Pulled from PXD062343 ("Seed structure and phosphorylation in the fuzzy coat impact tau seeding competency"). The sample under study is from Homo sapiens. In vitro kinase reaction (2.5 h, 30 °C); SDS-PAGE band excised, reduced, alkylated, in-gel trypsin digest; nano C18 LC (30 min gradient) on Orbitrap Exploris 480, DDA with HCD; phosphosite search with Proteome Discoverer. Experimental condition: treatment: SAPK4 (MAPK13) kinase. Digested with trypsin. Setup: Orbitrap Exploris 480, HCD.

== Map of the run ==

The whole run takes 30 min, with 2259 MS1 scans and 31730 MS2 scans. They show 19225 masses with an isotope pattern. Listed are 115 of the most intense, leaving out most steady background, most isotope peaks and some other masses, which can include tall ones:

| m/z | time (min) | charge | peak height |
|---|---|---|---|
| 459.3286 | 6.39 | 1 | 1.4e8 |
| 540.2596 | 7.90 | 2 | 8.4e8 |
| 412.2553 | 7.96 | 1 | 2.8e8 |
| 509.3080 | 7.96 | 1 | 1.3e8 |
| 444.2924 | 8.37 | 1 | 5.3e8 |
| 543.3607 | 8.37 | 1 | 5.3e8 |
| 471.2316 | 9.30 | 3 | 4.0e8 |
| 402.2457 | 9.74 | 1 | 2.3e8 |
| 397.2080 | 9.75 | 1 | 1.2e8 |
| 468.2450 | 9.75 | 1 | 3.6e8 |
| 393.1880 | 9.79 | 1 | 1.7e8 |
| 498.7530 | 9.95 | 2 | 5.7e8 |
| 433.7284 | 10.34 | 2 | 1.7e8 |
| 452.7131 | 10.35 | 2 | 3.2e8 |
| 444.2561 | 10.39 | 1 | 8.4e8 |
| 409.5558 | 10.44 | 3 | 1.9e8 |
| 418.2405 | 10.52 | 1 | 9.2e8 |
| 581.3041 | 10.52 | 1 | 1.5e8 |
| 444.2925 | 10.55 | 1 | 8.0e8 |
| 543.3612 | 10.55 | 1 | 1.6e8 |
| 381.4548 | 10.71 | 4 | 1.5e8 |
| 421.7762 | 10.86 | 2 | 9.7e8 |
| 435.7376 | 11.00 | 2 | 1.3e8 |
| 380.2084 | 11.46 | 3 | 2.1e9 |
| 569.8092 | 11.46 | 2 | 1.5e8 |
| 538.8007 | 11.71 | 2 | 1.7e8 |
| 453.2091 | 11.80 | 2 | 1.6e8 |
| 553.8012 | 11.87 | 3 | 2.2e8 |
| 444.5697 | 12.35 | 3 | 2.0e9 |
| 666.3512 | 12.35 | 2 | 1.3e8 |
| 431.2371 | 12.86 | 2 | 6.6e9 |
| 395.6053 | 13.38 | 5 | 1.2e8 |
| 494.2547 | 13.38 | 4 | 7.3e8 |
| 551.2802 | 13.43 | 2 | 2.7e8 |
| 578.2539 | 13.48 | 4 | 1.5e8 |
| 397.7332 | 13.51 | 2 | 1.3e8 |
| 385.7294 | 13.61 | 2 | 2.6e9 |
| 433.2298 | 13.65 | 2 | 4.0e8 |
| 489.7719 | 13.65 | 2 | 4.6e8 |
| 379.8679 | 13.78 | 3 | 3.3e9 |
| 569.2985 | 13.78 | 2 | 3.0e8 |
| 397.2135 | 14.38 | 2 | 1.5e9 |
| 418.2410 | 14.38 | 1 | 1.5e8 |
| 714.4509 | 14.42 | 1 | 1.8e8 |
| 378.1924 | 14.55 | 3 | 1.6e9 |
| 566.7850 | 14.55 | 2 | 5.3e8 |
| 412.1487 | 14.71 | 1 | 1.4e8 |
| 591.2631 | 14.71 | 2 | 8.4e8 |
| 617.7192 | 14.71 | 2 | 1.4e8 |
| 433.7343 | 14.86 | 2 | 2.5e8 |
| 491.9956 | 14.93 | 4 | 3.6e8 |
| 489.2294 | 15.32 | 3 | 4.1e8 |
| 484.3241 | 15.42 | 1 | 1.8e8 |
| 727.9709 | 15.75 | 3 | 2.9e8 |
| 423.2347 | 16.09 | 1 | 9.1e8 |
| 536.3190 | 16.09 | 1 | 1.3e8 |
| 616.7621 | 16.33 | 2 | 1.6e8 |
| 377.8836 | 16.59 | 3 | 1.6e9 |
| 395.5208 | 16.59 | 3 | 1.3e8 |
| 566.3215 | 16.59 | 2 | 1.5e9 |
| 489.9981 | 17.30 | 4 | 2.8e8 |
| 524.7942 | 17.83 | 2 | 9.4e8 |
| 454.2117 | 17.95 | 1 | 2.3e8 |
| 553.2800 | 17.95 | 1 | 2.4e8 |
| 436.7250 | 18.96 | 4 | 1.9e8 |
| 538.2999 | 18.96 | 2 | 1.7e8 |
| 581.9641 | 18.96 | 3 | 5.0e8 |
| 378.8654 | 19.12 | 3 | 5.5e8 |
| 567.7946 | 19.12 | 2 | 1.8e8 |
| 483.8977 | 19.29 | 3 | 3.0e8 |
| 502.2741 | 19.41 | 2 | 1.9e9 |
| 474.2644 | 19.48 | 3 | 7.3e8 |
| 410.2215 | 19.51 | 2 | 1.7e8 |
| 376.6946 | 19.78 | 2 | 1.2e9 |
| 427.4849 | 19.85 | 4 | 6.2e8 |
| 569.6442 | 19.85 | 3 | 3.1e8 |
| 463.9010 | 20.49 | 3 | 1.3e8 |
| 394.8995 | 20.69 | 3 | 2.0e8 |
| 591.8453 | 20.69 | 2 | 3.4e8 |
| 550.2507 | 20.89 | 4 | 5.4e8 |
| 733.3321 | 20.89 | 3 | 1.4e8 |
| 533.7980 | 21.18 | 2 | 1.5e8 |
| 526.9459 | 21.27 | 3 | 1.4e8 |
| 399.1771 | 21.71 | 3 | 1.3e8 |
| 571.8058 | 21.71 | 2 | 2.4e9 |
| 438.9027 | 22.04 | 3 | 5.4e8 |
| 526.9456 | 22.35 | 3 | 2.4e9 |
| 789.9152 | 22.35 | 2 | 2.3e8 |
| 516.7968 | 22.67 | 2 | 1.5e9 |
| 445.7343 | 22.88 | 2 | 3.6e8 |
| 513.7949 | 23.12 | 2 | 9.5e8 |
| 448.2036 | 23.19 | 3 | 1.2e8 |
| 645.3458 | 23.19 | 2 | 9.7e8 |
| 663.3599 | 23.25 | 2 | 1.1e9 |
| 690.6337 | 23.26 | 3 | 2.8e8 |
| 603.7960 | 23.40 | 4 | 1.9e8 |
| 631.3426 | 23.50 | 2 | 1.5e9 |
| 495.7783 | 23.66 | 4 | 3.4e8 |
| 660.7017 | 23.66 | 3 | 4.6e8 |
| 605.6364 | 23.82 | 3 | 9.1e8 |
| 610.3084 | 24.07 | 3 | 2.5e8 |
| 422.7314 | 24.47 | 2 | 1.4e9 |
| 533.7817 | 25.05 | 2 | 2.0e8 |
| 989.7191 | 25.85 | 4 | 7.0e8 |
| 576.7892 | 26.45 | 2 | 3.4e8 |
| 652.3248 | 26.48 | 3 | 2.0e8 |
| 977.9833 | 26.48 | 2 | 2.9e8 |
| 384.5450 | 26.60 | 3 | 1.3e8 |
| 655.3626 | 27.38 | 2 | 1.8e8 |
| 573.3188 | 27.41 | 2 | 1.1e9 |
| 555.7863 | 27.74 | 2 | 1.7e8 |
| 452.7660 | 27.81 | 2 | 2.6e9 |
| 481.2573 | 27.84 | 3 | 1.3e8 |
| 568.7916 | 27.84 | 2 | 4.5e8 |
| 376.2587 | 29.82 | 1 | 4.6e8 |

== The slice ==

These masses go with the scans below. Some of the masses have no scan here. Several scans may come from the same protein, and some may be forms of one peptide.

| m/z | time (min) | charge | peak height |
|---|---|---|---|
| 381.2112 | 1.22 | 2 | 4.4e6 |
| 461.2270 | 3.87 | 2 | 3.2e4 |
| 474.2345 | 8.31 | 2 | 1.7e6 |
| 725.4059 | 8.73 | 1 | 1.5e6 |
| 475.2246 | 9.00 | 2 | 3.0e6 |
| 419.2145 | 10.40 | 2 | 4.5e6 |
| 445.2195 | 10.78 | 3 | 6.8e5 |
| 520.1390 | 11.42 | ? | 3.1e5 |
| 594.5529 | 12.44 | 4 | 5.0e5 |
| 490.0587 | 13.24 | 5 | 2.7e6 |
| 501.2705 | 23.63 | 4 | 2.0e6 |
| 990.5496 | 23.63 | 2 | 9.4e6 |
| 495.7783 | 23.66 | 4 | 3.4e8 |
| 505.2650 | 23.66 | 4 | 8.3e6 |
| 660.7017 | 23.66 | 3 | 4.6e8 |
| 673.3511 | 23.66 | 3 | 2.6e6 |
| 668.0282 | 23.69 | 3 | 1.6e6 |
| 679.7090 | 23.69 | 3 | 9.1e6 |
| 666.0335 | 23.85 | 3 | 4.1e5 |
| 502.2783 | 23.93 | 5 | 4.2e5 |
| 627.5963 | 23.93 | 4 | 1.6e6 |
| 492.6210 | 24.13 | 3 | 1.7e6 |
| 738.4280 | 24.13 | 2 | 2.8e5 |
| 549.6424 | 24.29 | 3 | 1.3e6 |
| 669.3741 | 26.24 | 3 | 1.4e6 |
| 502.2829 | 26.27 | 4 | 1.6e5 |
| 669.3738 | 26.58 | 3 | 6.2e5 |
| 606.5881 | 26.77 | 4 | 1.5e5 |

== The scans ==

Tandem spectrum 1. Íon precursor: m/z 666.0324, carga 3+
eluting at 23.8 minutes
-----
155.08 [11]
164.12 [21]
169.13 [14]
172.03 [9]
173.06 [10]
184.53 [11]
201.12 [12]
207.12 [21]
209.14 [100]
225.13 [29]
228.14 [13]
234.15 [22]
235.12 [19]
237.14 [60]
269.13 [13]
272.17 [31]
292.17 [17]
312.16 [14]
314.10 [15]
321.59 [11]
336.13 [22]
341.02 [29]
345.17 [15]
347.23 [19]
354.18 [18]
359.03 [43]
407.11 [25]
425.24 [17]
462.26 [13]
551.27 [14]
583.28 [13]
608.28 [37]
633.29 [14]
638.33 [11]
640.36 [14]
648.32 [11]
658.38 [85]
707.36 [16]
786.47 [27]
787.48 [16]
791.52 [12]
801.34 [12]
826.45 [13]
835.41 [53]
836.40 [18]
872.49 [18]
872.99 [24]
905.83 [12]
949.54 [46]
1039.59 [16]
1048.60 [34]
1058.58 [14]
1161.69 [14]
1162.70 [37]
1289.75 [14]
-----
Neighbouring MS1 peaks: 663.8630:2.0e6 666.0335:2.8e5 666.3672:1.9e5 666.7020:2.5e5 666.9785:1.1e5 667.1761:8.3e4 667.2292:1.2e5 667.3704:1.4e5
What it could be:
1. HVP[Oxidation]GGGSVQIVYKPVDLSK - likely
From: Microtubule-associated protein tau (MAPT, P10636), if the peptide is right
Assigned peaks:
| m/z | ion |
|---|---|
| 201.12 | int LS |
| 209.14 | a2 |
| 228.14 | int VQ |
| 234.15 | y2 |
| 237.14 | b2 |
| 292.17 | int YK |
| 312.16 | int PVD |
| 345.17 | b8-H2O++ |
| 347.23 | y3 |
| 354.18 | b8++ |
| 425.24 | int PVDL |
| 462.26 | y4 |
| 608.28 | b7 |
| 640.36 | y6-H2O |
| 658.38 | y6 |
| 707.36 | b8 |
| 786.47 | y7 |
| 835.41 | b9 |
| 872.99 | b17-H2O++ |
| 949.54 | y8 |
| 1048.60 | y9 |
| 1161.69 | y10 |
| 1289.75 | y11 |

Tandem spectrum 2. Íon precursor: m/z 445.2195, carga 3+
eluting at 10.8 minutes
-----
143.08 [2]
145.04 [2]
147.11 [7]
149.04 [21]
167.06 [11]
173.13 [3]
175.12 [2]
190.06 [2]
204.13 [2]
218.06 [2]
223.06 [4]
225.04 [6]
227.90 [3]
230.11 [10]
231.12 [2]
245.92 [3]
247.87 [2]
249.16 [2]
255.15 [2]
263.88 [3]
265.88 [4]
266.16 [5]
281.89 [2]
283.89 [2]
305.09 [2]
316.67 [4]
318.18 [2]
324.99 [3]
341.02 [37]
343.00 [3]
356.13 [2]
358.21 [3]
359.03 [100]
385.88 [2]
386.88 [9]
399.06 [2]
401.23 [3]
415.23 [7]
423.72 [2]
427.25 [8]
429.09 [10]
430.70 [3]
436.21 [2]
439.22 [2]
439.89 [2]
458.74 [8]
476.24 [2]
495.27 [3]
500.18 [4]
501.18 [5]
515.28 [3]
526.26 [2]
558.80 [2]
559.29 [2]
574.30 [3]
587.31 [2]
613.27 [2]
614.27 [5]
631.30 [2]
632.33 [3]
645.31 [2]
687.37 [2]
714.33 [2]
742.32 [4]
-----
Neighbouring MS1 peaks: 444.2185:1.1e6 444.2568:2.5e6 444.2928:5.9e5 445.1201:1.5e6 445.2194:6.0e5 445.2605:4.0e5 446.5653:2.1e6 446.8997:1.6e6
What it could be:
1. C[Carbamidomethyl]GSLGNIHHKPGG - very likely
From: Microtubule-associated protein tau (MAPT, P10636)
Assigned peaks:
| m/z | ion |
|---|---|
| 190.06 | a2 |
| 218.06 | b2 |
| 230.11 | y3 |
| 305.09 | b3 |
| 316.67 | y6++ |
| 358.21 | y4 |
| 439.22 | precursor-H2O+++ |
| 458.74 | y9++ |
| 495.27 | y5 |
| 515.28 | y10++ |
| 558.80 | y11++ |
| 587.31 | y12++ |
| 632.33 | y6 |

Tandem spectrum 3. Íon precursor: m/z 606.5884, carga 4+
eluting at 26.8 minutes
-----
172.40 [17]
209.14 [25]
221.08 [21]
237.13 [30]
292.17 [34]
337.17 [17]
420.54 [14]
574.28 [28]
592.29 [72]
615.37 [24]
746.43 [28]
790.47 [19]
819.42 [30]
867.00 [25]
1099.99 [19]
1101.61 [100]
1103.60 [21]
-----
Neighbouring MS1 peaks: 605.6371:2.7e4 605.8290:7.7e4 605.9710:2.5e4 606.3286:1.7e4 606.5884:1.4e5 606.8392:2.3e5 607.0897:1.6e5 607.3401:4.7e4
What it could be:
1. HVPGGGSVQIVYKPVDLSK[Formyl]VTSK - long shot
2. HVPGGGSVQIVYKPVDLS[Formyl]KVTSK - long shot
3. HVPGGGSVQIVYKPVDLSKVTS[Formyl]K - long shot
Positional isomers that this scan does not fully resolve.
From: Microtubule-associated protein tau (MAPT, P10636), if the peptide is right
Assigned peaks, taking the likeliest candidate:
| m/z | ion |
|---|---|
| 209.14 | a2 |
| 237.13 | b2 |
| 292.17 | int YK |
| 337.17 | b8-H2O++ |
| 574.28 | b7-H2O |
| 592.29 | b7 |
| 615.37 | y11++ |
| 746.43 | y13++ |
| 790.47 | y7 |
| 819.42 | b9 |
| 867.00 | y15++ |
| 1101.61 | y10 |

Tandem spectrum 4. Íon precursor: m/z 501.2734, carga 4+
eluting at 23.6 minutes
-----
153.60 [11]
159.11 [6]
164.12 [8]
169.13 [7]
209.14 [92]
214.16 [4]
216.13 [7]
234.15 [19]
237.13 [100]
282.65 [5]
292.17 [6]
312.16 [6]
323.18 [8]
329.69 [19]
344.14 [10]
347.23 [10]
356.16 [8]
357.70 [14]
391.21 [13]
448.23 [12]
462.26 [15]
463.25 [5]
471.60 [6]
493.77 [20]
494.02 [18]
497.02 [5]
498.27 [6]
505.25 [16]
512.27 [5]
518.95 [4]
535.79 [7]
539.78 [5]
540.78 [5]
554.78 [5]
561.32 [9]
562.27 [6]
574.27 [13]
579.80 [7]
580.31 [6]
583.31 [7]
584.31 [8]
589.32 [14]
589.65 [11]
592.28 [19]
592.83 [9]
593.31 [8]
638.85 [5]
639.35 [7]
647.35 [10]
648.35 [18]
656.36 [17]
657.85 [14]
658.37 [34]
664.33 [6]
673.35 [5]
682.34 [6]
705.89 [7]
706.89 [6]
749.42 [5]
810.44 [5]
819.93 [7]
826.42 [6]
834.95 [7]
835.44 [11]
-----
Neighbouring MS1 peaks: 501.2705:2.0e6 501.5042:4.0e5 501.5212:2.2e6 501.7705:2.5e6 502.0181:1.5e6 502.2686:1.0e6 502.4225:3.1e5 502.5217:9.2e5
What it could be: no peptide assigned

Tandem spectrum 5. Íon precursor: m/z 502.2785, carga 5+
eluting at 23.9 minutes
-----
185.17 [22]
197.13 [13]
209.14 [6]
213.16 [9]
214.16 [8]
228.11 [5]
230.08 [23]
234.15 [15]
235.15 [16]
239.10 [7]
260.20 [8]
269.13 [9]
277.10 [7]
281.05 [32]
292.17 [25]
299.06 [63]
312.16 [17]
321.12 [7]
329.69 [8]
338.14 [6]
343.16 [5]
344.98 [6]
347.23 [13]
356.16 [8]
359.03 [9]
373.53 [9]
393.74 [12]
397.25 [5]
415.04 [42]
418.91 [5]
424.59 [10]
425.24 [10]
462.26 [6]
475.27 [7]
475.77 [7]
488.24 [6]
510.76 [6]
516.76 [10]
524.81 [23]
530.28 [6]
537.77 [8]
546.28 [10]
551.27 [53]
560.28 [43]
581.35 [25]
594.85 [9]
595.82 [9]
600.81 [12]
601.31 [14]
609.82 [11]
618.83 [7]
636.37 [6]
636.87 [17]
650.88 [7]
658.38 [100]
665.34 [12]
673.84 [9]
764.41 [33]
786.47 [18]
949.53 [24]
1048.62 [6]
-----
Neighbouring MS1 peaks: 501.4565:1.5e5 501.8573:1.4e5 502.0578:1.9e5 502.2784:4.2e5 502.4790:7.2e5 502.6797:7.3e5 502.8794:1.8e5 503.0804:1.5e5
What it could be:
1. DNIKH[Carbamidomethyl]VPGGGSVQIVYKPVDLSK - toss-up
2. DNIK[Carbamidomethyl]HVPGGGSVQIVYKPVDLSK - long shot
Positional isomers that this scan does not fully resolve.
From: Microtubule-associated protein tau (MAPT, P10636), if the peptide is right
Assigned peaks, taking the likeliest candidate:
| m/z | ion |
|---|---|
| 185.17 | int IV-CO |
| 197.13 | int VP |
| 213.16 | int IV |
| 230.08 | b2 |
| 234.15 | y2 |
| 269.13 | int PGGG |
| 292.17 | int YK |
| 312.16 | int PVD |
| 329.69 | y6++ |
| 343.16 | b3 |
| 347.23 | y3 |
| 356.16 | int PGGGS |
| 393.74 | y7++ |
| 425.24 | int PVDL |
| 462.26 | y4 |
| 475.27 | y8++ |
| 475.77 | y8++ M+1 |
| 516.76 | b10++ |
| 524.81 | y9++ |
| 551.27 | b11-H2O++ |
| 560.28 | b11++ |
| 581.35 | y10++ |
| 600.81 | b12-H2O++ |
| 601.31 | b12-H2O++ M+1 |
| 609.82 | b12++ |
| 636.37 | y11-H2O++ |
| 636.87 | y11-NH3++ |
| 658.38 | y6 |
| 665.34 | b5 |
| 673.84 | b13++ |
| 764.41 | b6 |
| 786.47 | y7 |
| 949.53 | y8 |
| 1048.62 | y9 |

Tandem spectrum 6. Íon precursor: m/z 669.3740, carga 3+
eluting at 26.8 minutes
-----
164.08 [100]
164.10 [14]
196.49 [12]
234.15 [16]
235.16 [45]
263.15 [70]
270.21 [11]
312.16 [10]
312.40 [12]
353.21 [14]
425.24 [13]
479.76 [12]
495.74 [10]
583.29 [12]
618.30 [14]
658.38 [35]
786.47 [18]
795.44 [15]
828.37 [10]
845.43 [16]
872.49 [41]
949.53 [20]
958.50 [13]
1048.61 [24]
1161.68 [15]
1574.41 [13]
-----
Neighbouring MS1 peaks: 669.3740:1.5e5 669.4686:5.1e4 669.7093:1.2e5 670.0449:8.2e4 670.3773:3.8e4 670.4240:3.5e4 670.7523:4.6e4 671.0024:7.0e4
What it could be:
1. [Delta:H(2)C(2)]-HVPGGGSVQIVYKPVDLSK - very likely
From: Microtubule-associated protein tau (MAPT, P10636)
Assigned peaks:
| m/z | ion |
|---|---|
| 164.08 | b1 |
| 234.15 | y2 |
| 235.16 | a2 |
| 263.15 | b2 |
| 312.16 | int PVD |
| 425.24 | int PVDL |
| 479.76 | b10++ |
| 618.30 | b7 |
| 658.38 | y6 |
| 786.47 | y7 |
| 795.44 | y15++ |
| 845.43 | b9 |
| 872.49 | y17++ |
| 949.53 | y8 |
| 958.50 | b10 |
| 1048.61 | y9 |
| 1161.68 | y10 |

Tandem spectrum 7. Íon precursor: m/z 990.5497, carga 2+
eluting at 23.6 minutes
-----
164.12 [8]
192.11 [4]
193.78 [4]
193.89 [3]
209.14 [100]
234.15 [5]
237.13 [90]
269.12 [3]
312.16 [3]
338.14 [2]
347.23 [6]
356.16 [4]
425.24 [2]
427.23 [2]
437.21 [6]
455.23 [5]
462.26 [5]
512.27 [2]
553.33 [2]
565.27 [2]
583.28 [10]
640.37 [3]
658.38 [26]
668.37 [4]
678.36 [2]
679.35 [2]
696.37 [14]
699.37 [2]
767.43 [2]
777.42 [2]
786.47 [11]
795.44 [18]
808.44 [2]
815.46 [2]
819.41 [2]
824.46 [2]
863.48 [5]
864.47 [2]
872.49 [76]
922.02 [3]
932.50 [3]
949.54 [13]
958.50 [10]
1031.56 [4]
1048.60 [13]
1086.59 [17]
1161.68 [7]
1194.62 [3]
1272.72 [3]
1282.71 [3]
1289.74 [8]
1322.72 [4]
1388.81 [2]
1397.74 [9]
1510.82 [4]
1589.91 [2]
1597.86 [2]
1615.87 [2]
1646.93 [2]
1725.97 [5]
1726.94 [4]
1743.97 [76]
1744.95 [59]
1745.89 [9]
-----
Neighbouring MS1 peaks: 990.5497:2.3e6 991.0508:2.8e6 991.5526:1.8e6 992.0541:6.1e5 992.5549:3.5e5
Relative to scan 6, this peptide measures about 26.02 Da lighter. The peaks in common include that scan's y2, y6, y7, y8, y9, y10 and y17++. Moved by the same mass: scan 6's b2 to 237.13, b9 to 819.41, b10 to 932.50.
What it could be:
1. HVPGGGSVQIVYKPVDLSK - near certain
From: Microtubule-associated protein tau (MAPT, P10636)
Assigned peaks:
| m/z | ion |
|---|---|
| 209.14 | a2 |
| 234.15 | y2 |
| 237.13 | b2 |
| 269.12 | int PGGG |
| 312.16 | int PVD |
| 347.23 | y3 |
| 356.16 | int PGGGS |
| 425.24 | int PVDL |
| 455.23 | int PGGGSV |
| 462.26 | y4 |
| 512.27 | int PVDLS |
| 640.37 | y6-H2O |
| 658.38 | y6 |
| 786.47 | y7 |
| 808.44 | b16-H2O++ |
| 819.41 | b9 |
| 863.48 | y17-H2O++ |
| 872.49 | y17++ |
| 922.02 | y18++ |
| 932.50 | b10 |
| 949.54 | y8 |
| 1031.56 | b11 |
| 1048.60 | y9 |
| 1161.68 | y10 |
| 1194.62 | b12 |
| 1272.72 | y11-NH3 |
| 1289.74 | y11 |
| 1322.72 | b13 |
| 1388.81 | y12 |
| 1615.87 | b16-H2O |
| 1725.97 | y17-H2O |
| 1726.94 | y17-NH3 |
| 1743.97 | y17 |

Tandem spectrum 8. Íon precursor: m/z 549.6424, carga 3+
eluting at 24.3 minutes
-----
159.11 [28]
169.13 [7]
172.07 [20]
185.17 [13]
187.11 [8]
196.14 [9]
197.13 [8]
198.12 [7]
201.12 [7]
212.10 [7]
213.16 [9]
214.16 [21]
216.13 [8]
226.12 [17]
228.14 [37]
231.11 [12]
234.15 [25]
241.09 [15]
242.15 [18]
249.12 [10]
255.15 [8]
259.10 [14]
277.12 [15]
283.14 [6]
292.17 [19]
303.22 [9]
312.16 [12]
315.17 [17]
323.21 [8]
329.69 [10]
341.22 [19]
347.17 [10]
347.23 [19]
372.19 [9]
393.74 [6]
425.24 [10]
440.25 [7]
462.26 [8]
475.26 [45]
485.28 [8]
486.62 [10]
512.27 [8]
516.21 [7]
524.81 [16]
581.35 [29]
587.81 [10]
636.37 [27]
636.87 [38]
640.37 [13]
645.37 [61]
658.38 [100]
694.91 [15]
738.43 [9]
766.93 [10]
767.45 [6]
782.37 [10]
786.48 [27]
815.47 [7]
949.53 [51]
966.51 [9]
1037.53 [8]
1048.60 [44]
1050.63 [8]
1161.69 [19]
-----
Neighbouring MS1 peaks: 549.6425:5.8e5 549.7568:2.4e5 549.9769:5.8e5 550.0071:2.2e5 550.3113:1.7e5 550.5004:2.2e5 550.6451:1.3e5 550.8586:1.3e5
Compared with scan 7, the neutral mass is about 333.18 Da lighter. The peaks in common include that scan's y2, y3, y4, y6, y7, y8, y9 and y10.
What it could be:
1. GGGSVQIVYKPVDLSK - near certain
From: Microtubule-associated protein tau (MAPT, P10636)
Assigned peaks:
| m/z | ion |
|---|---|
| 159.11 | int SV-CO |
| 169.13 | int PV-CO |
| 172.07 | b3 |
| 185.17 | int IV-CO |
| 187.11 | int SV |
| 197.13 | int PV |
| 201.12 | int LS |
| 213.16 | int IV |
| 214.16 | int QI-CO |
| 216.13 | y2-H2O |
| 228.14 | int VQ |
| 231.11 | a4 |
| 234.15 | y2 |
| 241.09 | b4-H2O |
| 242.15 | int QI |
| 259.10 | b4 |
| 292.17 | int YK |
| 315.17 | int SVQ |
| 329.69 | y6++ |
| 341.22 | int VQI |
| 347.23 | y3 |
| 372.19 | int GSVQ |
| 393.74 | y7++ |
| 425.24 | int PVDL |
| 440.25 | int KPVD |
| 462.26 | y4 |
| 475.26 | y8++ |
| 512.27 | int PVDLS |
| 524.81 | y9++ |
| 581.35 | y10++ |
| 636.37 | y11-H2O++ |
| 636.87 | y11-NH3++ |
| 640.37 | y6-H2O |
| 645.37 | y11++ |
| 658.38 | y6 |
| 694.91 | y12++ |
| 738.43 | y13++ |
| 766.93 | y14++ |
| 786.48 | y7 |
| 949.53 | y8 |
| 1048.60 | y9 |
| 1161.69 | y10 |

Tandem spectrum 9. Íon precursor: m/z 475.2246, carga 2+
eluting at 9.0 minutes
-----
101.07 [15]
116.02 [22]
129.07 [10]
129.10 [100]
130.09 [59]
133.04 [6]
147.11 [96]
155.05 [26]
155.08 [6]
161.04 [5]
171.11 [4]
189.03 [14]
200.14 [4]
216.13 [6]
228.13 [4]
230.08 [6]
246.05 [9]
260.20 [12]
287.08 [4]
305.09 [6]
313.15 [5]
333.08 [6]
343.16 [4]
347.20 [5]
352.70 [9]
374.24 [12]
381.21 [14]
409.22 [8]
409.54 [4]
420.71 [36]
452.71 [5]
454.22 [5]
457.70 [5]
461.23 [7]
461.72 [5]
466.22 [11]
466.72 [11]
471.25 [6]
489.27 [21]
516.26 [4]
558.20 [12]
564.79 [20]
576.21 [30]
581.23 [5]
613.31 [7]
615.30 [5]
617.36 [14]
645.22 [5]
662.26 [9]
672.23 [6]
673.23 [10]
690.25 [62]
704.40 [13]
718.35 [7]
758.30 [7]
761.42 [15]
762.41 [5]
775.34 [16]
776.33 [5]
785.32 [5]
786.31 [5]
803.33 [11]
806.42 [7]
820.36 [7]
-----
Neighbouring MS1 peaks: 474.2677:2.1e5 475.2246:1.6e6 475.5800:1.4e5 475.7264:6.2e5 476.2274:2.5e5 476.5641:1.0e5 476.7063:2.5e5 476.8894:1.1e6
What it could be:
1. [Formyl]-C[Carbamidomethyl]GSKDNIK - very likely
From: Microtubule-associated protein tau (MAPT, P10636) (or a close relative)
Assigned peaks:
| m/z | ion |
|---|---|
| 129.10 | y1-H2O |
| 130.09 | y1-NH3 |
| 133.04 | C(cam) immonium |
| 147.11 | y1 |
| 161.04 | a1 |
| 189.03 | b1 |
| 200.14 | int NI-CO |
| 216.13 | int SK |
| 228.13 | int NI |
| 230.08 | int DN |
| 246.05 | b2 |
| 260.20 | y2 |
| 305.09 | a3 |
| 333.08 | b3 |
| 343.16 | int DNI |
| 352.70 | y6++ |
| 374.24 | y3 |
| 381.21 | y7++ |
| 466.22 | precursor-H2O++ |
| 466.72 | precursor-H2O++ M+1 |
| 471.25 | y4-H2O |
| 489.27 | y4 |
| 558.20 | b5-H2O |
| 576.21 | b5 |
| 617.36 | y5 |
| 662.26 | a6 |
| 672.23 | b6-H2O |
| 673.23 | b6-NH3 |
| 690.25 | b6 |
| 704.40 | y6 |
| 761.42 | y7 |
| 775.34 | a7 |
| 785.32 | b7-H2O |
| 786.31 | b7-NH3 |
| 803.33 | b7 |

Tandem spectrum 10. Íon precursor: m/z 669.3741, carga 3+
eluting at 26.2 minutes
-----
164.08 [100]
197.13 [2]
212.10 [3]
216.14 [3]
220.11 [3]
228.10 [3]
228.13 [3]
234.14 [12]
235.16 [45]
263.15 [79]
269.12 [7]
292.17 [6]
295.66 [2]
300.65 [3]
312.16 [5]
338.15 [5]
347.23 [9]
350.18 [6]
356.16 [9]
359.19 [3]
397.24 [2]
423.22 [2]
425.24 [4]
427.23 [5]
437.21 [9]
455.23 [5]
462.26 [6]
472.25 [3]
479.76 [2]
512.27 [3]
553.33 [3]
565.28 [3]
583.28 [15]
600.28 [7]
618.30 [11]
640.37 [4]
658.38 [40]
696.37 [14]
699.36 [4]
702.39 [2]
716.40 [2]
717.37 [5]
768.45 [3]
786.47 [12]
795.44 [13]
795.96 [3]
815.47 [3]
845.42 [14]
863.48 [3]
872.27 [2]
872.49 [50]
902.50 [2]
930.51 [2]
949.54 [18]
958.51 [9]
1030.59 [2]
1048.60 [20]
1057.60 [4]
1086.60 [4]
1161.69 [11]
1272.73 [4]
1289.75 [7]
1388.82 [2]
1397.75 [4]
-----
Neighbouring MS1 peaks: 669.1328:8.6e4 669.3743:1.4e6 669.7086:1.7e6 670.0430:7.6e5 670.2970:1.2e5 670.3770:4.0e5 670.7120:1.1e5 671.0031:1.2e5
Same precursor as scan 6. Shared peaks include scan 6's b10++, y2, y6, y7, y8, y9, y10 and y17++.
What it could be:
1. [Delta:H(2)C(2)]-HVPGGGSVQIVYKPVDLSK - very likely
From: Microtubule-associated protein tau (MAPT, P10636)
Assigned peaks:
| m/z | ion |
|---|---|
| 164.08 | b1 |
| 197.13 | int VP |
| 212.10 | int PGG |
| 216.14 | y2-H2O |
| 228.13 | int VQ |
| 234.14 | y2 |
| 235.16 | a2 |
| 263.15 | b2 |
| 269.12 | int PGGG |
| 292.17 | int YK |
| 300.65 | b7-H2O++ |
| 312.16 | int PVD |
| 347.23 | y3 |
| 350.18 | b8-H2O++ |
| 356.16 | int PGGGS |
| 359.19 | b8++ |
| 423.22 | b9++ |
| 425.24 | int PVDL |
| 455.23 | int PGGGSV |
| 462.26 | y4 |
| 479.76 | b10++ |
| 512.27 | int PVDLS |
| 600.28 | b7-H2O |
| 618.30 | b7 |
| 640.37 | y6-H2O |
| 658.38 | y6 |
| 699.36 | b8-H2O |
| 717.37 | b8 |
| 786.47 | y7 |
| 845.42 | b9 |
| 863.48 | y17-H2O++ |
| 872.49 | y17++ |
| 930.51 | b18++ |
| 949.54 | y8 |
| 958.51 | b10 |
| 1030.59 | y9-H2O |
| 1048.60 | y9 |
| 1161.69 | y10 |
| 1272.73 | y11-NH3 |
| 1289.75 | y11 |
| 1388.82 | y12 |

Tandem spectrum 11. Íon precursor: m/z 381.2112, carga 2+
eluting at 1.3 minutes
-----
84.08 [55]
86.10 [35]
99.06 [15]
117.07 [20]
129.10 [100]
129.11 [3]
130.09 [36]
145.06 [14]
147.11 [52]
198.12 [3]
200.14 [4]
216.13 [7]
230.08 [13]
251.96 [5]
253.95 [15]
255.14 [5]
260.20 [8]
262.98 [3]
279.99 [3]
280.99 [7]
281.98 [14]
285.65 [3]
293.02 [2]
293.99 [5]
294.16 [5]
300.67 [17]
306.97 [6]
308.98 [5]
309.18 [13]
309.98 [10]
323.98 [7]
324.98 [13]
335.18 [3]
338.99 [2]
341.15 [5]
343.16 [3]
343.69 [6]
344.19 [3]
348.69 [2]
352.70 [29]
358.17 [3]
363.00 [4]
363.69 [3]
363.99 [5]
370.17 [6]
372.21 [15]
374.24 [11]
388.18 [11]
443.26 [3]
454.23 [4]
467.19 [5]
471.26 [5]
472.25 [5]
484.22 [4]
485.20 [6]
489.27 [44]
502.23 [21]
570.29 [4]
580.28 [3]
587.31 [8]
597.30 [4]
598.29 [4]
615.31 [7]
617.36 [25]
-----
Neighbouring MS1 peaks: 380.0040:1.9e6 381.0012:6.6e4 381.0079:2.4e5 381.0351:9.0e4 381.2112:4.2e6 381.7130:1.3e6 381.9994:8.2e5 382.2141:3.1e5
Compared with scan 9, the neutral mass is about 188.03 Da lighter. Shared peaks include that scan's y1, y2, y3, y4, y5 and y6++. Moved by the same mass: that scan's b3 to 145.06 (b2 here), b5 to 388.18 (b4 here), b6 to 502.23 (b5 here), b7 to 615.31 (b6 here).
What it could be:
1. GSKDNIK - near certain
From: Microtubule-associated protein tau (MAPT, P10636) (or a close relative)
Assigned peaks:
| m/z | ion |
|---|---|
| 84.08 | K-NH3 immonium |
| 86.10 | L/I immonium |
| 117.07 | a2 |
| 129.10 | y1-H2O |
| 130.09 | y1-NH3 |
| 145.06 | b2 |
| 147.11 | y1 |
| 198.12 | int SK-H2O |
| 216.13 | int SK |
| 230.08 | int DN |
| 255.14 | b3-H2O |
| 260.20 | y2 |
| 300.67 | y5-NH3++ |
| 309.18 | y5++ |
| 343.16 | int DNI |
| 343.69 | y6-H2O++ |
| 344.19 | y6-NH3++ |
| 352.70 | y6++ |
| 358.17 | int KDN |
| 370.17 | b4-H2O |
| 372.21 | precursor-H2O++ |
| 374.24 | y3 |
| 388.18 | b4 |
| 471.26 | y4-H2O |
| 484.22 | b5-H2O |
| 485.20 | b5-NH3 |
| 489.27 | y4 |
| 502.23 | b5 |
| 587.31 | a6 |
| 597.30 | b6-H2O |
| 615.31 | b6 |
| 617.36 | y5 |

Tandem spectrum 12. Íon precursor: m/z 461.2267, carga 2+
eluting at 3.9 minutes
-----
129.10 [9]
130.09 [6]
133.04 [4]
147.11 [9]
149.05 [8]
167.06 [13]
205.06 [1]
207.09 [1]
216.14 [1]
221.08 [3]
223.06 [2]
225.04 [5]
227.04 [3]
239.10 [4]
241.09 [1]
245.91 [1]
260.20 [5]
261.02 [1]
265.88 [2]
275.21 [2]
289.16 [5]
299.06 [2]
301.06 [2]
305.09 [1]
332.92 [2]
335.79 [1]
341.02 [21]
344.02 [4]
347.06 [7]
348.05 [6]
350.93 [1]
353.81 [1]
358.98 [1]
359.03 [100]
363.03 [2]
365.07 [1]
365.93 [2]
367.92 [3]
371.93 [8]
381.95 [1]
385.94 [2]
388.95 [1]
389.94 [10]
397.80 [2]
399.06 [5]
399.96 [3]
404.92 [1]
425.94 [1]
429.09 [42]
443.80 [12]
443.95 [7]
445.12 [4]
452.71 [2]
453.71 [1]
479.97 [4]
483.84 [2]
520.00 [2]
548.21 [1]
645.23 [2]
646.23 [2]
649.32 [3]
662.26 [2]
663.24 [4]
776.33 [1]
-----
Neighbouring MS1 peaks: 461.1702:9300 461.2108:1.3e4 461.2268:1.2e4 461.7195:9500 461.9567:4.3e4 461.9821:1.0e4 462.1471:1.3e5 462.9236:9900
Against scan 9, the neutral mass is about 28.00 Da lighter. Shared peaks include that scan's y1 and y2. Shifted by that mass: that scan's b3 to 305.09, b5 to 548.21, b6 to 662.26.
What it could be:
1. C[Carbamidomethyl]GSKDNIK - very likely
From: Microtubule-associated protein tau (MAPT, P10636) (or a close relative)
Assigned peaks:
| m/z | ion |
|---|---|
| 129.10 | y1-H2O |
| 130.09 | y1-NH3 |
| 133.04 | a1 |
| 147.11 | y1 |
| 260.20 | y2 |
| 305.09 | b3 |
| 452.71 | precursor-NH3++ |
| 548.21 | b5 |
| 645.23 | b6-NH3 |
| 662.26 | b6 |

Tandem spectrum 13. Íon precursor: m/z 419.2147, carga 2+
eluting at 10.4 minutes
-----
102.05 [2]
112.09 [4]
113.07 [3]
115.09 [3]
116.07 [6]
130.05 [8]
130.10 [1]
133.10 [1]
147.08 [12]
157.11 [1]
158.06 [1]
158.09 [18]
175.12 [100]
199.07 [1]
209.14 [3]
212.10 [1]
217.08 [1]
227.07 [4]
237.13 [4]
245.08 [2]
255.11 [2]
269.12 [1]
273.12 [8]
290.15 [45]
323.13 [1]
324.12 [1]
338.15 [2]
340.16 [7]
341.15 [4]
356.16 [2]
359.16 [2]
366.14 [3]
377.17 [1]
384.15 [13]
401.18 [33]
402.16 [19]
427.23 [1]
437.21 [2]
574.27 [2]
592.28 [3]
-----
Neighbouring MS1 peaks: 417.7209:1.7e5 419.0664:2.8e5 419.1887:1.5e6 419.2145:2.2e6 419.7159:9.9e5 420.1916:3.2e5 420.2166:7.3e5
What it could be:
1. HVPGGGSVQ - toss-up
From: Microtubule-associated protein tau (MAPT, P10636), if the peptide is right
Assigned peaks:
| m/z | ion |
|---|---|
| 130.05 | y1-NH3 |
| 147.08 | y1 |
| 209.14 | a2 |
| 237.13 | b2 |
| 574.27 | b7-H2O |
| 592.28 | b7 |

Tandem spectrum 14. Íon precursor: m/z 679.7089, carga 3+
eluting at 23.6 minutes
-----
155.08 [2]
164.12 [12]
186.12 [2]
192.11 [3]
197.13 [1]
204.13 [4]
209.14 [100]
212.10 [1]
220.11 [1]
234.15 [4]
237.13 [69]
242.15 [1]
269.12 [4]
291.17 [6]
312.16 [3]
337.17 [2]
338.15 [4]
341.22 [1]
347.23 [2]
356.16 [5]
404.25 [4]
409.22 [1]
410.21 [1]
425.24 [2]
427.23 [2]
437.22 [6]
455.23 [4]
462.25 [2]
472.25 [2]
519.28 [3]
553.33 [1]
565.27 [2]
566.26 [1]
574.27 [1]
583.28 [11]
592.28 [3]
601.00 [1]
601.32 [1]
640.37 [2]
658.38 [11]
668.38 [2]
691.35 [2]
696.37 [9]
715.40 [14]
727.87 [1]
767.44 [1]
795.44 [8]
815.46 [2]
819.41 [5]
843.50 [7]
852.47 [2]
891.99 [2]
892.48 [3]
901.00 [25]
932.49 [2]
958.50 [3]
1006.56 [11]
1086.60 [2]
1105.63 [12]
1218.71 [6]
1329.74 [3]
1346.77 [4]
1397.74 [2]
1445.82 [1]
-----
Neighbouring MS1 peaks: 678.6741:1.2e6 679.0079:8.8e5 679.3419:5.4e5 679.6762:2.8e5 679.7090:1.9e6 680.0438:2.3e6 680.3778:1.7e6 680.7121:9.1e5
Compared with scan 7, the neutral mass is about 57.02 Da heavier. The peaks in common include scan 7's b2, b9 and b10. Moved by the same mass: that scan's y2 to 291.17, y3 to 404.25, y4 to 519.28, y6 to 715.40, y7 to 843.50.
What it could be:
1. HVPGGGSVQIVYKPVDLSK[Carbamidomethyl] - likely
From: Microtubule-associated protein tau (MAPT, P10636), if the peptide is right
Assigned peaks:
| m/z | ion |
|---|---|
| 155.08 | int PG |
| 186.12 | y1-H2O |
| 197.13 | int VP |
| 204.13 | y1 |
| 209.14 | a2 |
| 212.10 | int PGG |
| 237.13 | b2 |
| 242.15 | int QI |
| 269.12 | int PGGG |
| 291.17 | y2 |
| 312.16 | int PVD |
| 337.17 | b8-H2O++ |
| 341.22 | int VQI |
| 356.16 | int PGGGS |
| 404.25 | y3 |
| 410.21 | b9++ |
| 425.24 | int PVDL |
| 455.23 | int PGGGSV |
| 519.28 | y4 |
| 574.27 | b7-H2O |
| 592.28 | b7 |
| 601.00 | y17+++ |
| 601.32 | y5-NH3 |
| 691.35 | b8 |
| 715.40 | y6 |
| 819.41 | b9 |
| 843.50 | y7 |
| 852.47 | y16++ |
| 891.99 | y17-H2O++ |
| 892.48 | y17-NH3++ |
| 901.00 | y17++ |
| 932.49 | b10 |
| 1006.56 | y8 |
| 1105.63 | y9 |
| 1218.71 | y10 |
| 1329.74 | y11-NH3 |
| 1346.77 | y11 |

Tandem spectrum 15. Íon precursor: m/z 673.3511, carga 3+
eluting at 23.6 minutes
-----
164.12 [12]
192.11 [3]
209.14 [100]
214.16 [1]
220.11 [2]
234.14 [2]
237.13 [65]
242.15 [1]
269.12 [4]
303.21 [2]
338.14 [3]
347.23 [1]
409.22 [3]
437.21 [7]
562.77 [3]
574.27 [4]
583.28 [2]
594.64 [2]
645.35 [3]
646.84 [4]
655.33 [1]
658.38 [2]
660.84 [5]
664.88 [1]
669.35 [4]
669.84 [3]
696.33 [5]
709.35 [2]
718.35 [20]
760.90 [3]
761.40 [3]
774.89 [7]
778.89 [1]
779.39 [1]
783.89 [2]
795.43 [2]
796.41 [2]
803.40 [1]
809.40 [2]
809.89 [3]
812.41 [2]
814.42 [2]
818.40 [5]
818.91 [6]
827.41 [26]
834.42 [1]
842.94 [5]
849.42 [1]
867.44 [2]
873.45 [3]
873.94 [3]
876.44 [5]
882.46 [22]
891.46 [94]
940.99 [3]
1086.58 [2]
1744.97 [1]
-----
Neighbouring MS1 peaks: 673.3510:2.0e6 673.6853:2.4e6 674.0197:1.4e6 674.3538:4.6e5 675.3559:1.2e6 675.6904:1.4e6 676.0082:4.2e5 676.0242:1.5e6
What it could be:
1. HVPGGGSVQIVYKPVDLSK plus a calcium ion in place of two protons (+37.947 Da), site not determined - toss-up
From: Microtubule-associated protein tau (MAPT, P10636), if the peptide is right
Assigned peaks:
| m/z | ion |
|---|---|
| 209.14 | a2 |
| 214.16 | int QI-CO |
| 234.14 | y2 |
| 237.13 | b2 |
| 242.15 | int QI |
| 269.12 | int PGGG |
| 347.23 | y3 |
| 574.27 | b7-H2O |
| 594.64 | y17+++ |
| 655.33 | y11-H2O++ |
| 696.33 | y6 |
| 814.42 | y15++ |
| 827.41 | b16-H2O++ |
| 834.42 | y16-NH3++ |
| 842.94 | y16++ |
| 882.46 | y17-H2O++ |
| 891.46 | y17++ |
| 940.99 | y18++ |

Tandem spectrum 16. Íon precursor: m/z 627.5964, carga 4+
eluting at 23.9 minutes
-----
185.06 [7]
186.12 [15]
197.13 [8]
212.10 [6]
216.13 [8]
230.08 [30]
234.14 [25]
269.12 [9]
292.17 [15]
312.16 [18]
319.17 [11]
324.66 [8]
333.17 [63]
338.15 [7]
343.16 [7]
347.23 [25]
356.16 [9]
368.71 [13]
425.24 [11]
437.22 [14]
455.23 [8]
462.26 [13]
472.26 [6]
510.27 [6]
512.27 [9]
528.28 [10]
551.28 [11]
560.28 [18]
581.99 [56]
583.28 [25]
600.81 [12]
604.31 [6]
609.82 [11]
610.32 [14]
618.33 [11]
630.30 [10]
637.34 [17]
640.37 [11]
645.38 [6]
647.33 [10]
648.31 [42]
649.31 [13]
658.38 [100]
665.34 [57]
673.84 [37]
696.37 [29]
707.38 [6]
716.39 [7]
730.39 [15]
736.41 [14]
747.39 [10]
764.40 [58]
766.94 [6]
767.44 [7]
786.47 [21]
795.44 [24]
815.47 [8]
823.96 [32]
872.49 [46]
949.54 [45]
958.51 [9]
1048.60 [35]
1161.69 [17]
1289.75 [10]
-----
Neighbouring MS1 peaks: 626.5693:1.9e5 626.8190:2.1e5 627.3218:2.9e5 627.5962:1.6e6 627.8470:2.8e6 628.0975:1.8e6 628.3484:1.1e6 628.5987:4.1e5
Compared with scan 7, the neutral mass is about 527.27 Da heavier. The peaks in common include that scan's y4, y6, y7, y8, y9, y10, y11 and y17++. Shifted by that mass: scan 7's b2 to 764.40 (b6 here).
What it could be:
1. DNIK[Carbamidomethyl]HVPGGGSVQIVYKPVDLSK - likely
2. DNIKH[Carbamidomethyl]VPGGGSVQIVYKPVDLSK - long shot
Positional isomers that this scan does not fully resolve.
From: Microtubule-associated protein tau (MAPT, P10636)
Assigned peaks, taking the likeliest candidate:
| m/z | ion |
|---|---|
| 197.13 | int VP |
| 212.10 | int PGG |
| 216.13 | y2-H2O |
| 230.08 | b2 |
| 234.14 | y2 |
| 269.12 | int PGGG |
| 312.16 | int PVD |
| 324.66 | b5-NH3++ |
| 333.17 | b5++ |
| 343.16 | b3 |
| 347.23 | y3 |
| 356.16 | int PGGGS |
| 425.24 | int PVDL |
| 455.23 | int PGGGSV |
| 462.26 | y4 |
| 510.27 | b4-H2O |
| 512.27 | int PVDLS |
| 528.28 | b4 |
| 551.28 | b11-H2O++ |
| 560.28 | b11++ |
| 581.99 | y17+++ |
| 600.81 | b12-H2O++ |
| 609.82 | b12++ |
| 610.32 | b12++ M+1 |
| 637.34 | a5 |
| 640.37 | y6-H2O |
| 645.38 | y11++ |
| 647.33 | b5-H2O |
| 648.31 | b5-NH3 |
| 658.38 | y6 |
| 665.34 | b5 |
| 673.84 | b13++ |
| 730.39 | b14++ |
| 736.41 | a6 |
| 747.39 | b6-NH3 |
| 764.40 | b6 |
| 766.94 | y14++ |
| 767.44 | y14++ M+1 |
| 786.47 | y7 |
| 823.96 | y16++ |
| 872.49 | y17++ |
| 949.54 | y8 |
| 1048.60 | y9 |
| 1161.69 | y10 |
| 1289.75 | y11 |

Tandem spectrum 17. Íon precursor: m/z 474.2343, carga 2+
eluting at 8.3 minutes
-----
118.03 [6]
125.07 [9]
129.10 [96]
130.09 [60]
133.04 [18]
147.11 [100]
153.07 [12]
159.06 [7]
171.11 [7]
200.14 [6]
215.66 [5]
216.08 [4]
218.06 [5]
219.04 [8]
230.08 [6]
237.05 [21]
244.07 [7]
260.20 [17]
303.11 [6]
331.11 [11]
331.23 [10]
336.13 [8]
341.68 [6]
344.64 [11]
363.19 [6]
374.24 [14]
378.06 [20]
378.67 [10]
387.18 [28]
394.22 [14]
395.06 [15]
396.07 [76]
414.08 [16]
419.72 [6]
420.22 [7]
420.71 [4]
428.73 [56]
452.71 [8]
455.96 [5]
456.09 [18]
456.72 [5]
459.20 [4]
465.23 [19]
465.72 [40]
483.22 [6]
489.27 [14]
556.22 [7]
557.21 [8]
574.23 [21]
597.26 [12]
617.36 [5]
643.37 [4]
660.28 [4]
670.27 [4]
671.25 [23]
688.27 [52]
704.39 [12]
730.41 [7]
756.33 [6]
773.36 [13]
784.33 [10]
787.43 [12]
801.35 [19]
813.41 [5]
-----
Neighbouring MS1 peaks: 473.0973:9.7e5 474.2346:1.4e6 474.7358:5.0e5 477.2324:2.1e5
What it could be: no reliable match

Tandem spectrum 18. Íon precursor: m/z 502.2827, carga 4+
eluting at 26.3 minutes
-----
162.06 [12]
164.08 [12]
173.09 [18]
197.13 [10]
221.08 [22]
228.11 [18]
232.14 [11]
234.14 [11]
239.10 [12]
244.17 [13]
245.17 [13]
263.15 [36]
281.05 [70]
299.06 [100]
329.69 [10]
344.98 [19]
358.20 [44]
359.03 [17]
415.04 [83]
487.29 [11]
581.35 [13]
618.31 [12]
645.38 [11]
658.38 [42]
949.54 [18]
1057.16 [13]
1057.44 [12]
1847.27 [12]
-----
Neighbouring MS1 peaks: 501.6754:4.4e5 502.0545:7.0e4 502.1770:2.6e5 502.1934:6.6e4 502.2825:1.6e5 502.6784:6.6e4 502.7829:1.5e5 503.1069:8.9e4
What it could be:
1. [Delta:H(2)C(2)]-HVPGGGSVQIVYKPVDLSK - long shot
From: Microtubule-associated protein tau (MAPT, P10636), if the peptide is right
Assigned peaks:
| m/z | ion |
|---|---|
| 164.08 | b1 |
| 234.14 | y2 |
| 263.15 | b2 |
| 329.69 | y6++ |
| 581.35 | y10++ |
| 618.31 | b7 |
| 645.38 | y11++ |
| 658.38 | y6 |
| 949.54 | y8 |

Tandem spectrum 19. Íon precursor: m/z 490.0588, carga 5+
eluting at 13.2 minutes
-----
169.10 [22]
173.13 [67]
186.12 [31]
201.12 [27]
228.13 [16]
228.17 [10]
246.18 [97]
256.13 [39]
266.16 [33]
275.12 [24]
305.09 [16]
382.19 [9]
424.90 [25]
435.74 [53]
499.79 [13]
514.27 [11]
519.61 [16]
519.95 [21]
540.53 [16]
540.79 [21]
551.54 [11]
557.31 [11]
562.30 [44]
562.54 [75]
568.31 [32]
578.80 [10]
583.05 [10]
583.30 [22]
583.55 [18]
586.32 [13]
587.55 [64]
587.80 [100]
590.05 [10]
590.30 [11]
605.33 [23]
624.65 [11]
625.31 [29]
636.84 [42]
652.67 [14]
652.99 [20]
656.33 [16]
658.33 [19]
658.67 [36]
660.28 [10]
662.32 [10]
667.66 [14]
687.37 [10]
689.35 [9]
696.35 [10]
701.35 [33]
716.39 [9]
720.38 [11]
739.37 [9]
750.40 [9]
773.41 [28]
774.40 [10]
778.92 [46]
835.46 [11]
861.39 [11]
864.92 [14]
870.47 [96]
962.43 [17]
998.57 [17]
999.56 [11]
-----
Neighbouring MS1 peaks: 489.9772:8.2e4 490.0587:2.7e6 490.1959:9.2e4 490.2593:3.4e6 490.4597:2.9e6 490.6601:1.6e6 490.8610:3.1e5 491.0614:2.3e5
What it could be:
1. VTSK[Carbamidomethyl]C[Carbamidomethyl]GSLGNIHHKPGGGQVEVK - likely
From: Microtubule-associated protein tau (MAPT, P10636), if the peptide is right
Assigned peaks:
| m/z | ion |
|---|---|
| 173.13 | a2 |
| 201.12 | b2 |
| 228.13 | b4-H2O++ |
| 228.17 | y2-H2O |
| 246.18 | y2 |
| 266.16 | int HK |
| 275.12 | int HH |
| 424.90 | y12+++ |
| 435.74 | y9++ |
| 499.79 | y10++ |
| 519.61 | y15+++ |
| 519.95 | y15+++ M+1 |
| 557.31 | y16+++ |
| 568.31 | y11++ |
| 578.80 | b11-H2O++ |
| 586.32 | y17+++ |
| 587.80 | b11++ |
| 605.33 | y18+++ |
| 636.84 | y12++ |
| 656.33 | b12++ |
| 658.33 | b19+++ |
| 658.67 | y19+++ |
| 716.39 | y7 |
| 720.38 | y20+++ |
| 750.40 | y14++ |
| 773.41 | y8 |
| 778.92 | y15++ |
| 835.46 | y16++ |
| 870.47 | y9 |
| 998.57 | y10 |

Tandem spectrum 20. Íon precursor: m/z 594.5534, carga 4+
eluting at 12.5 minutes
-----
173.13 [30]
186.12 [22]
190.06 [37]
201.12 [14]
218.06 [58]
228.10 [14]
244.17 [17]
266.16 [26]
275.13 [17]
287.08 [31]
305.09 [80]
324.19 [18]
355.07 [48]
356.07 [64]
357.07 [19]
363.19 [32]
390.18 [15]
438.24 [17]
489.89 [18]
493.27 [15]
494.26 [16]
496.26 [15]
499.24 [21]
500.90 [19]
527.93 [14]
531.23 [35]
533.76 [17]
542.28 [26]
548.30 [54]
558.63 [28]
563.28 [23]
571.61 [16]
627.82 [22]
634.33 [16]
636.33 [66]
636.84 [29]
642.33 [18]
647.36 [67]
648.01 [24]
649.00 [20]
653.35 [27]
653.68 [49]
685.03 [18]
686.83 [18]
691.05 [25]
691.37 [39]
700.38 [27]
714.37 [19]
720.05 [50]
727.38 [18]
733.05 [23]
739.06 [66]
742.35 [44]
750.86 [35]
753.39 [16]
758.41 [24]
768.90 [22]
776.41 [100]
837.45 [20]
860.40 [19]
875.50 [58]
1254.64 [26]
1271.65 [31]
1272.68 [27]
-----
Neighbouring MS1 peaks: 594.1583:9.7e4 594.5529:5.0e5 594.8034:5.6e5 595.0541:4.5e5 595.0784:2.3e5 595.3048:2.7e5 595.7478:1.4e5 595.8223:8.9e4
Compared with scan 2, this peptide measures about 1041.55 Da heavier. Recurring here: that scan's b2 and b3. Moved by the same mass, divided by the ion's charge: scan 2's y3 to 1271.65 (y12 here), y6++ to 837.45 (y15++ here).
What it could be:
1. C[Carbamidomethyl]GSLGNIHHKPGGGQVEVK[Carbamidomethyl]SEK - likely
2. C[Carbamidomethyl]GSLGNIHHKPGGGQVEVKSE[Carbamidomethyl]K - long shot
Positional isomers that this scan does not fully resolve.
From: Microtubule-associated protein tau (MAPT, P10636)
Assigned peaks, taking the likeliest candidate:
| m/z | ion |
|---|---|
| 173.13 | int SL-CO |
| 190.06 | a2 |
| 201.12 | int SL |
| 218.06 | b2 |
| 266.16 | int HK |
| 275.13 | int HH |
| 287.08 | b3-H2O |
| 305.09 | b3 |
| 324.19 | y5++ |
| 363.19 | y3 |
| 438.24 | y7++ |
| 493.27 | y8-H2O++ |
| 500.90 | b15+++ |
| 548.30 | y4 |
| 558.63 | y15+++ |
| 627.82 | y12-NH3++ |
| 634.33 | y17+++ |
| 636.33 | y12++ |
| 647.36 | y5 |
| 653.35 | y18+++ |
| 653.68 | y18+++ M+1 |
| 686.83 | b14++ |
| 691.05 | y19+++ |
| 691.37 | y13-H2O++ |
| 700.38 | y13++ |
| 720.05 | y20+++ |
| 739.06 | y21+++ |
| 742.35 | b15-NH3++ |
| 750.86 | b15++ |
| 758.41 | y6-H2O |
| 768.90 | y14++ |
| 776.41 | y6 |
| 837.45 | y15++ |
| 875.50 | y7 |
| 1254.64 | y12-NH3 |
| 1271.65 | y12 |

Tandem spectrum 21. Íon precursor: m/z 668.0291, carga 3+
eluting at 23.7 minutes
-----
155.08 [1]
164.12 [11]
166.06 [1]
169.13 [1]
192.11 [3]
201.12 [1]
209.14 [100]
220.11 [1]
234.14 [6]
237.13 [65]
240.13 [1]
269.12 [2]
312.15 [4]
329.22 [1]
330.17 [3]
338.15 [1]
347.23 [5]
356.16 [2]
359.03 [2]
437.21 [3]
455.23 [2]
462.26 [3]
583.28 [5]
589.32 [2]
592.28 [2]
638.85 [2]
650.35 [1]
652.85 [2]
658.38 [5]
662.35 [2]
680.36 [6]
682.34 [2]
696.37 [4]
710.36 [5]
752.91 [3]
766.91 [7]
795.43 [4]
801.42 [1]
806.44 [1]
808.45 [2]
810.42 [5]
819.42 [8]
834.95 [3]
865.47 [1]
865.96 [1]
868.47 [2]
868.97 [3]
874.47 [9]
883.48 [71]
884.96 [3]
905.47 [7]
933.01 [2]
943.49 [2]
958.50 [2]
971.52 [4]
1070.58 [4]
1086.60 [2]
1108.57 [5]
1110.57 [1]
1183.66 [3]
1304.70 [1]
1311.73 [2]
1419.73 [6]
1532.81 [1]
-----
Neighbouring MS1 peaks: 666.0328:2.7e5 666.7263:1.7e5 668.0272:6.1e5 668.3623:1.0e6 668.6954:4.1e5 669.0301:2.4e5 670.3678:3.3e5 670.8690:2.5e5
Compared with scan 7, the neutral mass is about 21.98 Da heavier. Shared peaks include that scan's b2, y2 and y3. Shifted by that mass: scan 7's y6 to 680.36, y7 to 808.45, y8 to 971.52, y9 to 1070.58, y10 to 1183.66.
What it could be:
1. HVPGGGSVQIVYKPVDLSK with a sodium ion in place of a proton (+21.982 Da) (unlocalised) - very likely
From: Microtubule-associated protein tau (MAPT, P10636)
Assigned peaks:
| m/z | ion |
|---|---|
| 155.08 | int PG |
| 201.12 | int LS |
| 209.14 | a2 |
| 234.14 | y2 |
| 237.13 | b2 |
| 269.12 | int PGGG |
| 329.22 | y3-H2O |
| 347.23 | y3 |
| 356.16 | int PGGGS |
| 455.23 | int PGGGSV |
| 589.32 | y17+++ |
| 592.28 | b7 |
| 662.35 | precursor-NH3+++ |
| 680.36 | y6 |
| 806.44 | y15++ |
| 808.45 | y7 |
| 834.95 | y16++ |
| 874.47 | y17-H2O++ |
| 883.48 | y17++ |
| 933.01 | y18++ |
| 971.52 | y8 |
| 1070.58 | y9 |
| 1183.66 | y10 |
| 1304.70 | b13-H2O |
| 1311.73 | y11 |

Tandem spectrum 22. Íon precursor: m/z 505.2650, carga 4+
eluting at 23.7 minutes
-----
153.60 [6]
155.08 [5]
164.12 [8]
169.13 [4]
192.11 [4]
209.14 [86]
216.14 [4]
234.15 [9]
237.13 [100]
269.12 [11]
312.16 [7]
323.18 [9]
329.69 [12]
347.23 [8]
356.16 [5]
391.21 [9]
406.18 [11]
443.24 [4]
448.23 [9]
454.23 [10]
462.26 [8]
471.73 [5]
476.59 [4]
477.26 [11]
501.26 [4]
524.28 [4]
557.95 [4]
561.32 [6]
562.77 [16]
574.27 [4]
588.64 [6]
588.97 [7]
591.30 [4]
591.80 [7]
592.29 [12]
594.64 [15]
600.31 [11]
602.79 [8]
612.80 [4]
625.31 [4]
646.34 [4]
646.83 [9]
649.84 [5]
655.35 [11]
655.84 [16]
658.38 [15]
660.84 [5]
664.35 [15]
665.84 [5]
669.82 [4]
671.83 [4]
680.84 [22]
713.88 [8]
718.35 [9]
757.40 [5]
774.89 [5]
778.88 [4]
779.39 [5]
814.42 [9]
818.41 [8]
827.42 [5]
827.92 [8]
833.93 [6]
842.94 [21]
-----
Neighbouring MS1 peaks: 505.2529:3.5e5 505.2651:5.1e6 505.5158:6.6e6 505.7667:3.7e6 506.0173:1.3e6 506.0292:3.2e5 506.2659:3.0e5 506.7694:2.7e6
What it could be: unidentified

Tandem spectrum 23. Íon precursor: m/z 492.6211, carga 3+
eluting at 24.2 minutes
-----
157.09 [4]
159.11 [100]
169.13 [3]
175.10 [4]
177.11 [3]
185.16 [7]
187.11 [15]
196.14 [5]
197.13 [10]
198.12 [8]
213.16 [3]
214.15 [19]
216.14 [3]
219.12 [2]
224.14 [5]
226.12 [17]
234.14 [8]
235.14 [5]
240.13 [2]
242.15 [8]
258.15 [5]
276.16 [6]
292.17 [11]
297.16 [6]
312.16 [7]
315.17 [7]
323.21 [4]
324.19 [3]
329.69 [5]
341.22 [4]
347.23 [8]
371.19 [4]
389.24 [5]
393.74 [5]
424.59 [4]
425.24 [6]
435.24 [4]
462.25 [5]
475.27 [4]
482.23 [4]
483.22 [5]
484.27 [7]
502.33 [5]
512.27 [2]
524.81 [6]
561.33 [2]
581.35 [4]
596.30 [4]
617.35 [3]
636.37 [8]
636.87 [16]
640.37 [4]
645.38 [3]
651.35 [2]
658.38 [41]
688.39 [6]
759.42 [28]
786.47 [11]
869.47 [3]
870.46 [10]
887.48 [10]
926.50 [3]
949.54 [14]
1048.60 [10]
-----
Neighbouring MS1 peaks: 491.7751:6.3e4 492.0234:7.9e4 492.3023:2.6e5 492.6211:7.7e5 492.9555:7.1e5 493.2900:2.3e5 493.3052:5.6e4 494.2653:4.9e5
Compared with scan 8, this peptide measures about 171.06 Da lighter. Shared peaks include that scan's y7, y7++, y8, y8++, y9, y9++, y10++ and y11++.
What it could be:
1. SVQIVYKPVDLSK - near certain
From: Microtubule-associated protein tau (MAPT, P10636)
Assigned peaks:
| m/z | ion |
|---|---|
| 159.11 | a2 |
| 169.13 | int PV-CO |
| 185.16 | int IV-CO |
| 187.11 | b2 |
| 197.13 | int PV |
| 213.16 | int IV |
| 214.15 | int QI-CO |
| 216.14 | y2-H2O |
| 234.14 | y2 |
| 242.15 | int QI |
| 292.17 | int YK |
| 297.16 | b3-H2O |
| 312.16 | int PVD |
| 315.17 | b3 |
| 329.69 | y6++ |
| 341.22 | int VQI |
| 347.23 | y3 |
| 393.74 | y7++ |
| 425.24 | int PVDL |
| 462.25 | y4 |
| 475.27 | y8++ |
| 512.27 | int PVDLS |
| 524.81 | y9++ |
| 561.33 | y5 |
| 581.35 | y10++ |
| 636.37 | y11-H2O++ |
| 636.87 | y11-NH3++ |
| 640.37 | y6-H2O |
| 645.38 | y11++ |
| 658.38 | y6 |
| 786.47 | y7 |
| 949.54 | y8 |
| 1048.60 | y9 |

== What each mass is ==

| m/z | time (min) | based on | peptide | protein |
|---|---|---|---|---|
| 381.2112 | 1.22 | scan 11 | GSKDNIK | MAPT (or a close relative) |
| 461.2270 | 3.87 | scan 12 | C[Carbamidomethyl]GSKDNIK | MAPT (or a close relative) |
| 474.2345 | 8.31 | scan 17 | not assigned | - |
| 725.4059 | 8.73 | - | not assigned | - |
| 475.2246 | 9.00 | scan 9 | [Formyl]-C[Carbamidomethyl]GSKDNIK | MAPT (or a close relative) |
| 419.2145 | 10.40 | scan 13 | HVPGGGSVQ (uncertain) | MAPT, if the peptide is right |
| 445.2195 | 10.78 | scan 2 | C[Carbamidomethyl]GSLGNIHHKPGG | MAPT |
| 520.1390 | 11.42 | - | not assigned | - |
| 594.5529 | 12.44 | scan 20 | C[Carbamidomethyl]GSLGNIHHKPGGGQVEVK[Carbamidomethyl]SEK (site uncertain) | MAPT |
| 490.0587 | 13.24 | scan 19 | VTSK[Carbamidomethyl]C[Carbamidomethyl]GSLGNIHHKPGGGQVEVK (uncertain) | MAPT, if the peptide is right |
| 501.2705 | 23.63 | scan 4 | not assigned | - |
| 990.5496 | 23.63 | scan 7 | HVPGGGSVQIVYKPVDLSK | MAPT |
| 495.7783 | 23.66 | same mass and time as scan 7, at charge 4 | HVPGGGSVQIVYKPVDLSK | MAPT |
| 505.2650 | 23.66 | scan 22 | not assigned | - |
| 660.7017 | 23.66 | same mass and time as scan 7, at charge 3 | HVPGGGSVQIVYKPVDLSK | MAPT |
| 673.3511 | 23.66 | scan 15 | HVPGGGSVQIVYKPVDLSK with a calcium ion in place of two protons (+37.947 Da) (unlocalised) (only a guess) | MAPT, if the peptide is right |
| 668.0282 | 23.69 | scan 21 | HVPGGGSVQIVYKPVDLSK + a sodium ion in place of a proton (+21.982 Da) (site open) | MAPT |
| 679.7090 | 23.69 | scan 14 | HVPGGGSVQIVYKPVDLSK[Carbamidomethyl] (uncertain) | MAPT, if the peptide is right |
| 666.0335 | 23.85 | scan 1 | HVP[Oxidation]GGGSVQIVYKPVDLSK (uncertain) | MAPT, if the peptide is right |
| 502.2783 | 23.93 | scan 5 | DNIKH[Carbamidomethyl]VPGGGSVQIVYKPVDLSK (only a guess) | MAPT, if the peptide is right |
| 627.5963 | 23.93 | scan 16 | DNIK[Carbamidomethyl]HVPGGGSVQIVYKPVDLSK (site uncertain) | MAPT |
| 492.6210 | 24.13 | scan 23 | SVQIVYKPVDLSK | MAPT |
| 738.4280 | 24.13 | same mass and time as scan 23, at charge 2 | SVQIVYKPVDLSK | MAPT |
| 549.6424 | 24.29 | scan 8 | GGGSVQIVYKPVDLSK | MAPT |
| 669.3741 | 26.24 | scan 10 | [Delta:H(2)C(2)]-HVPGGGSVQIVYKPVDLSK | MAPT |
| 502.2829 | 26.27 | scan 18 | [Delta:H(2)C(2)]-HVPGGGSVQIVYKPVDLSK (only a guess) | MAPT, if the peptide is right |
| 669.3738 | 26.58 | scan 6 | [Delta:H(2)C(2)]-HVPGGGSVQIVYKPVDLSK | MAPT |
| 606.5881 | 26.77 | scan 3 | HVPGGGSVQIVYKPVDLSK[Formyl]VTSK (only a guess) | MAPT, if the peptide is right |

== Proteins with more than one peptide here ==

- Scans 2, 6, 7, 8, 9, 10, 11, 12, 16, 20, 21 and 23: 8 peptides of Microtubule-associated protein tau (MAPT, P10636). These scans cover residues 608-634 and 639-660 of its 758 residues. 2 of the peptides could also come from a close relative. Scans 1, 3, 5, 13, 14, 15, 18 and 19 may belong here too.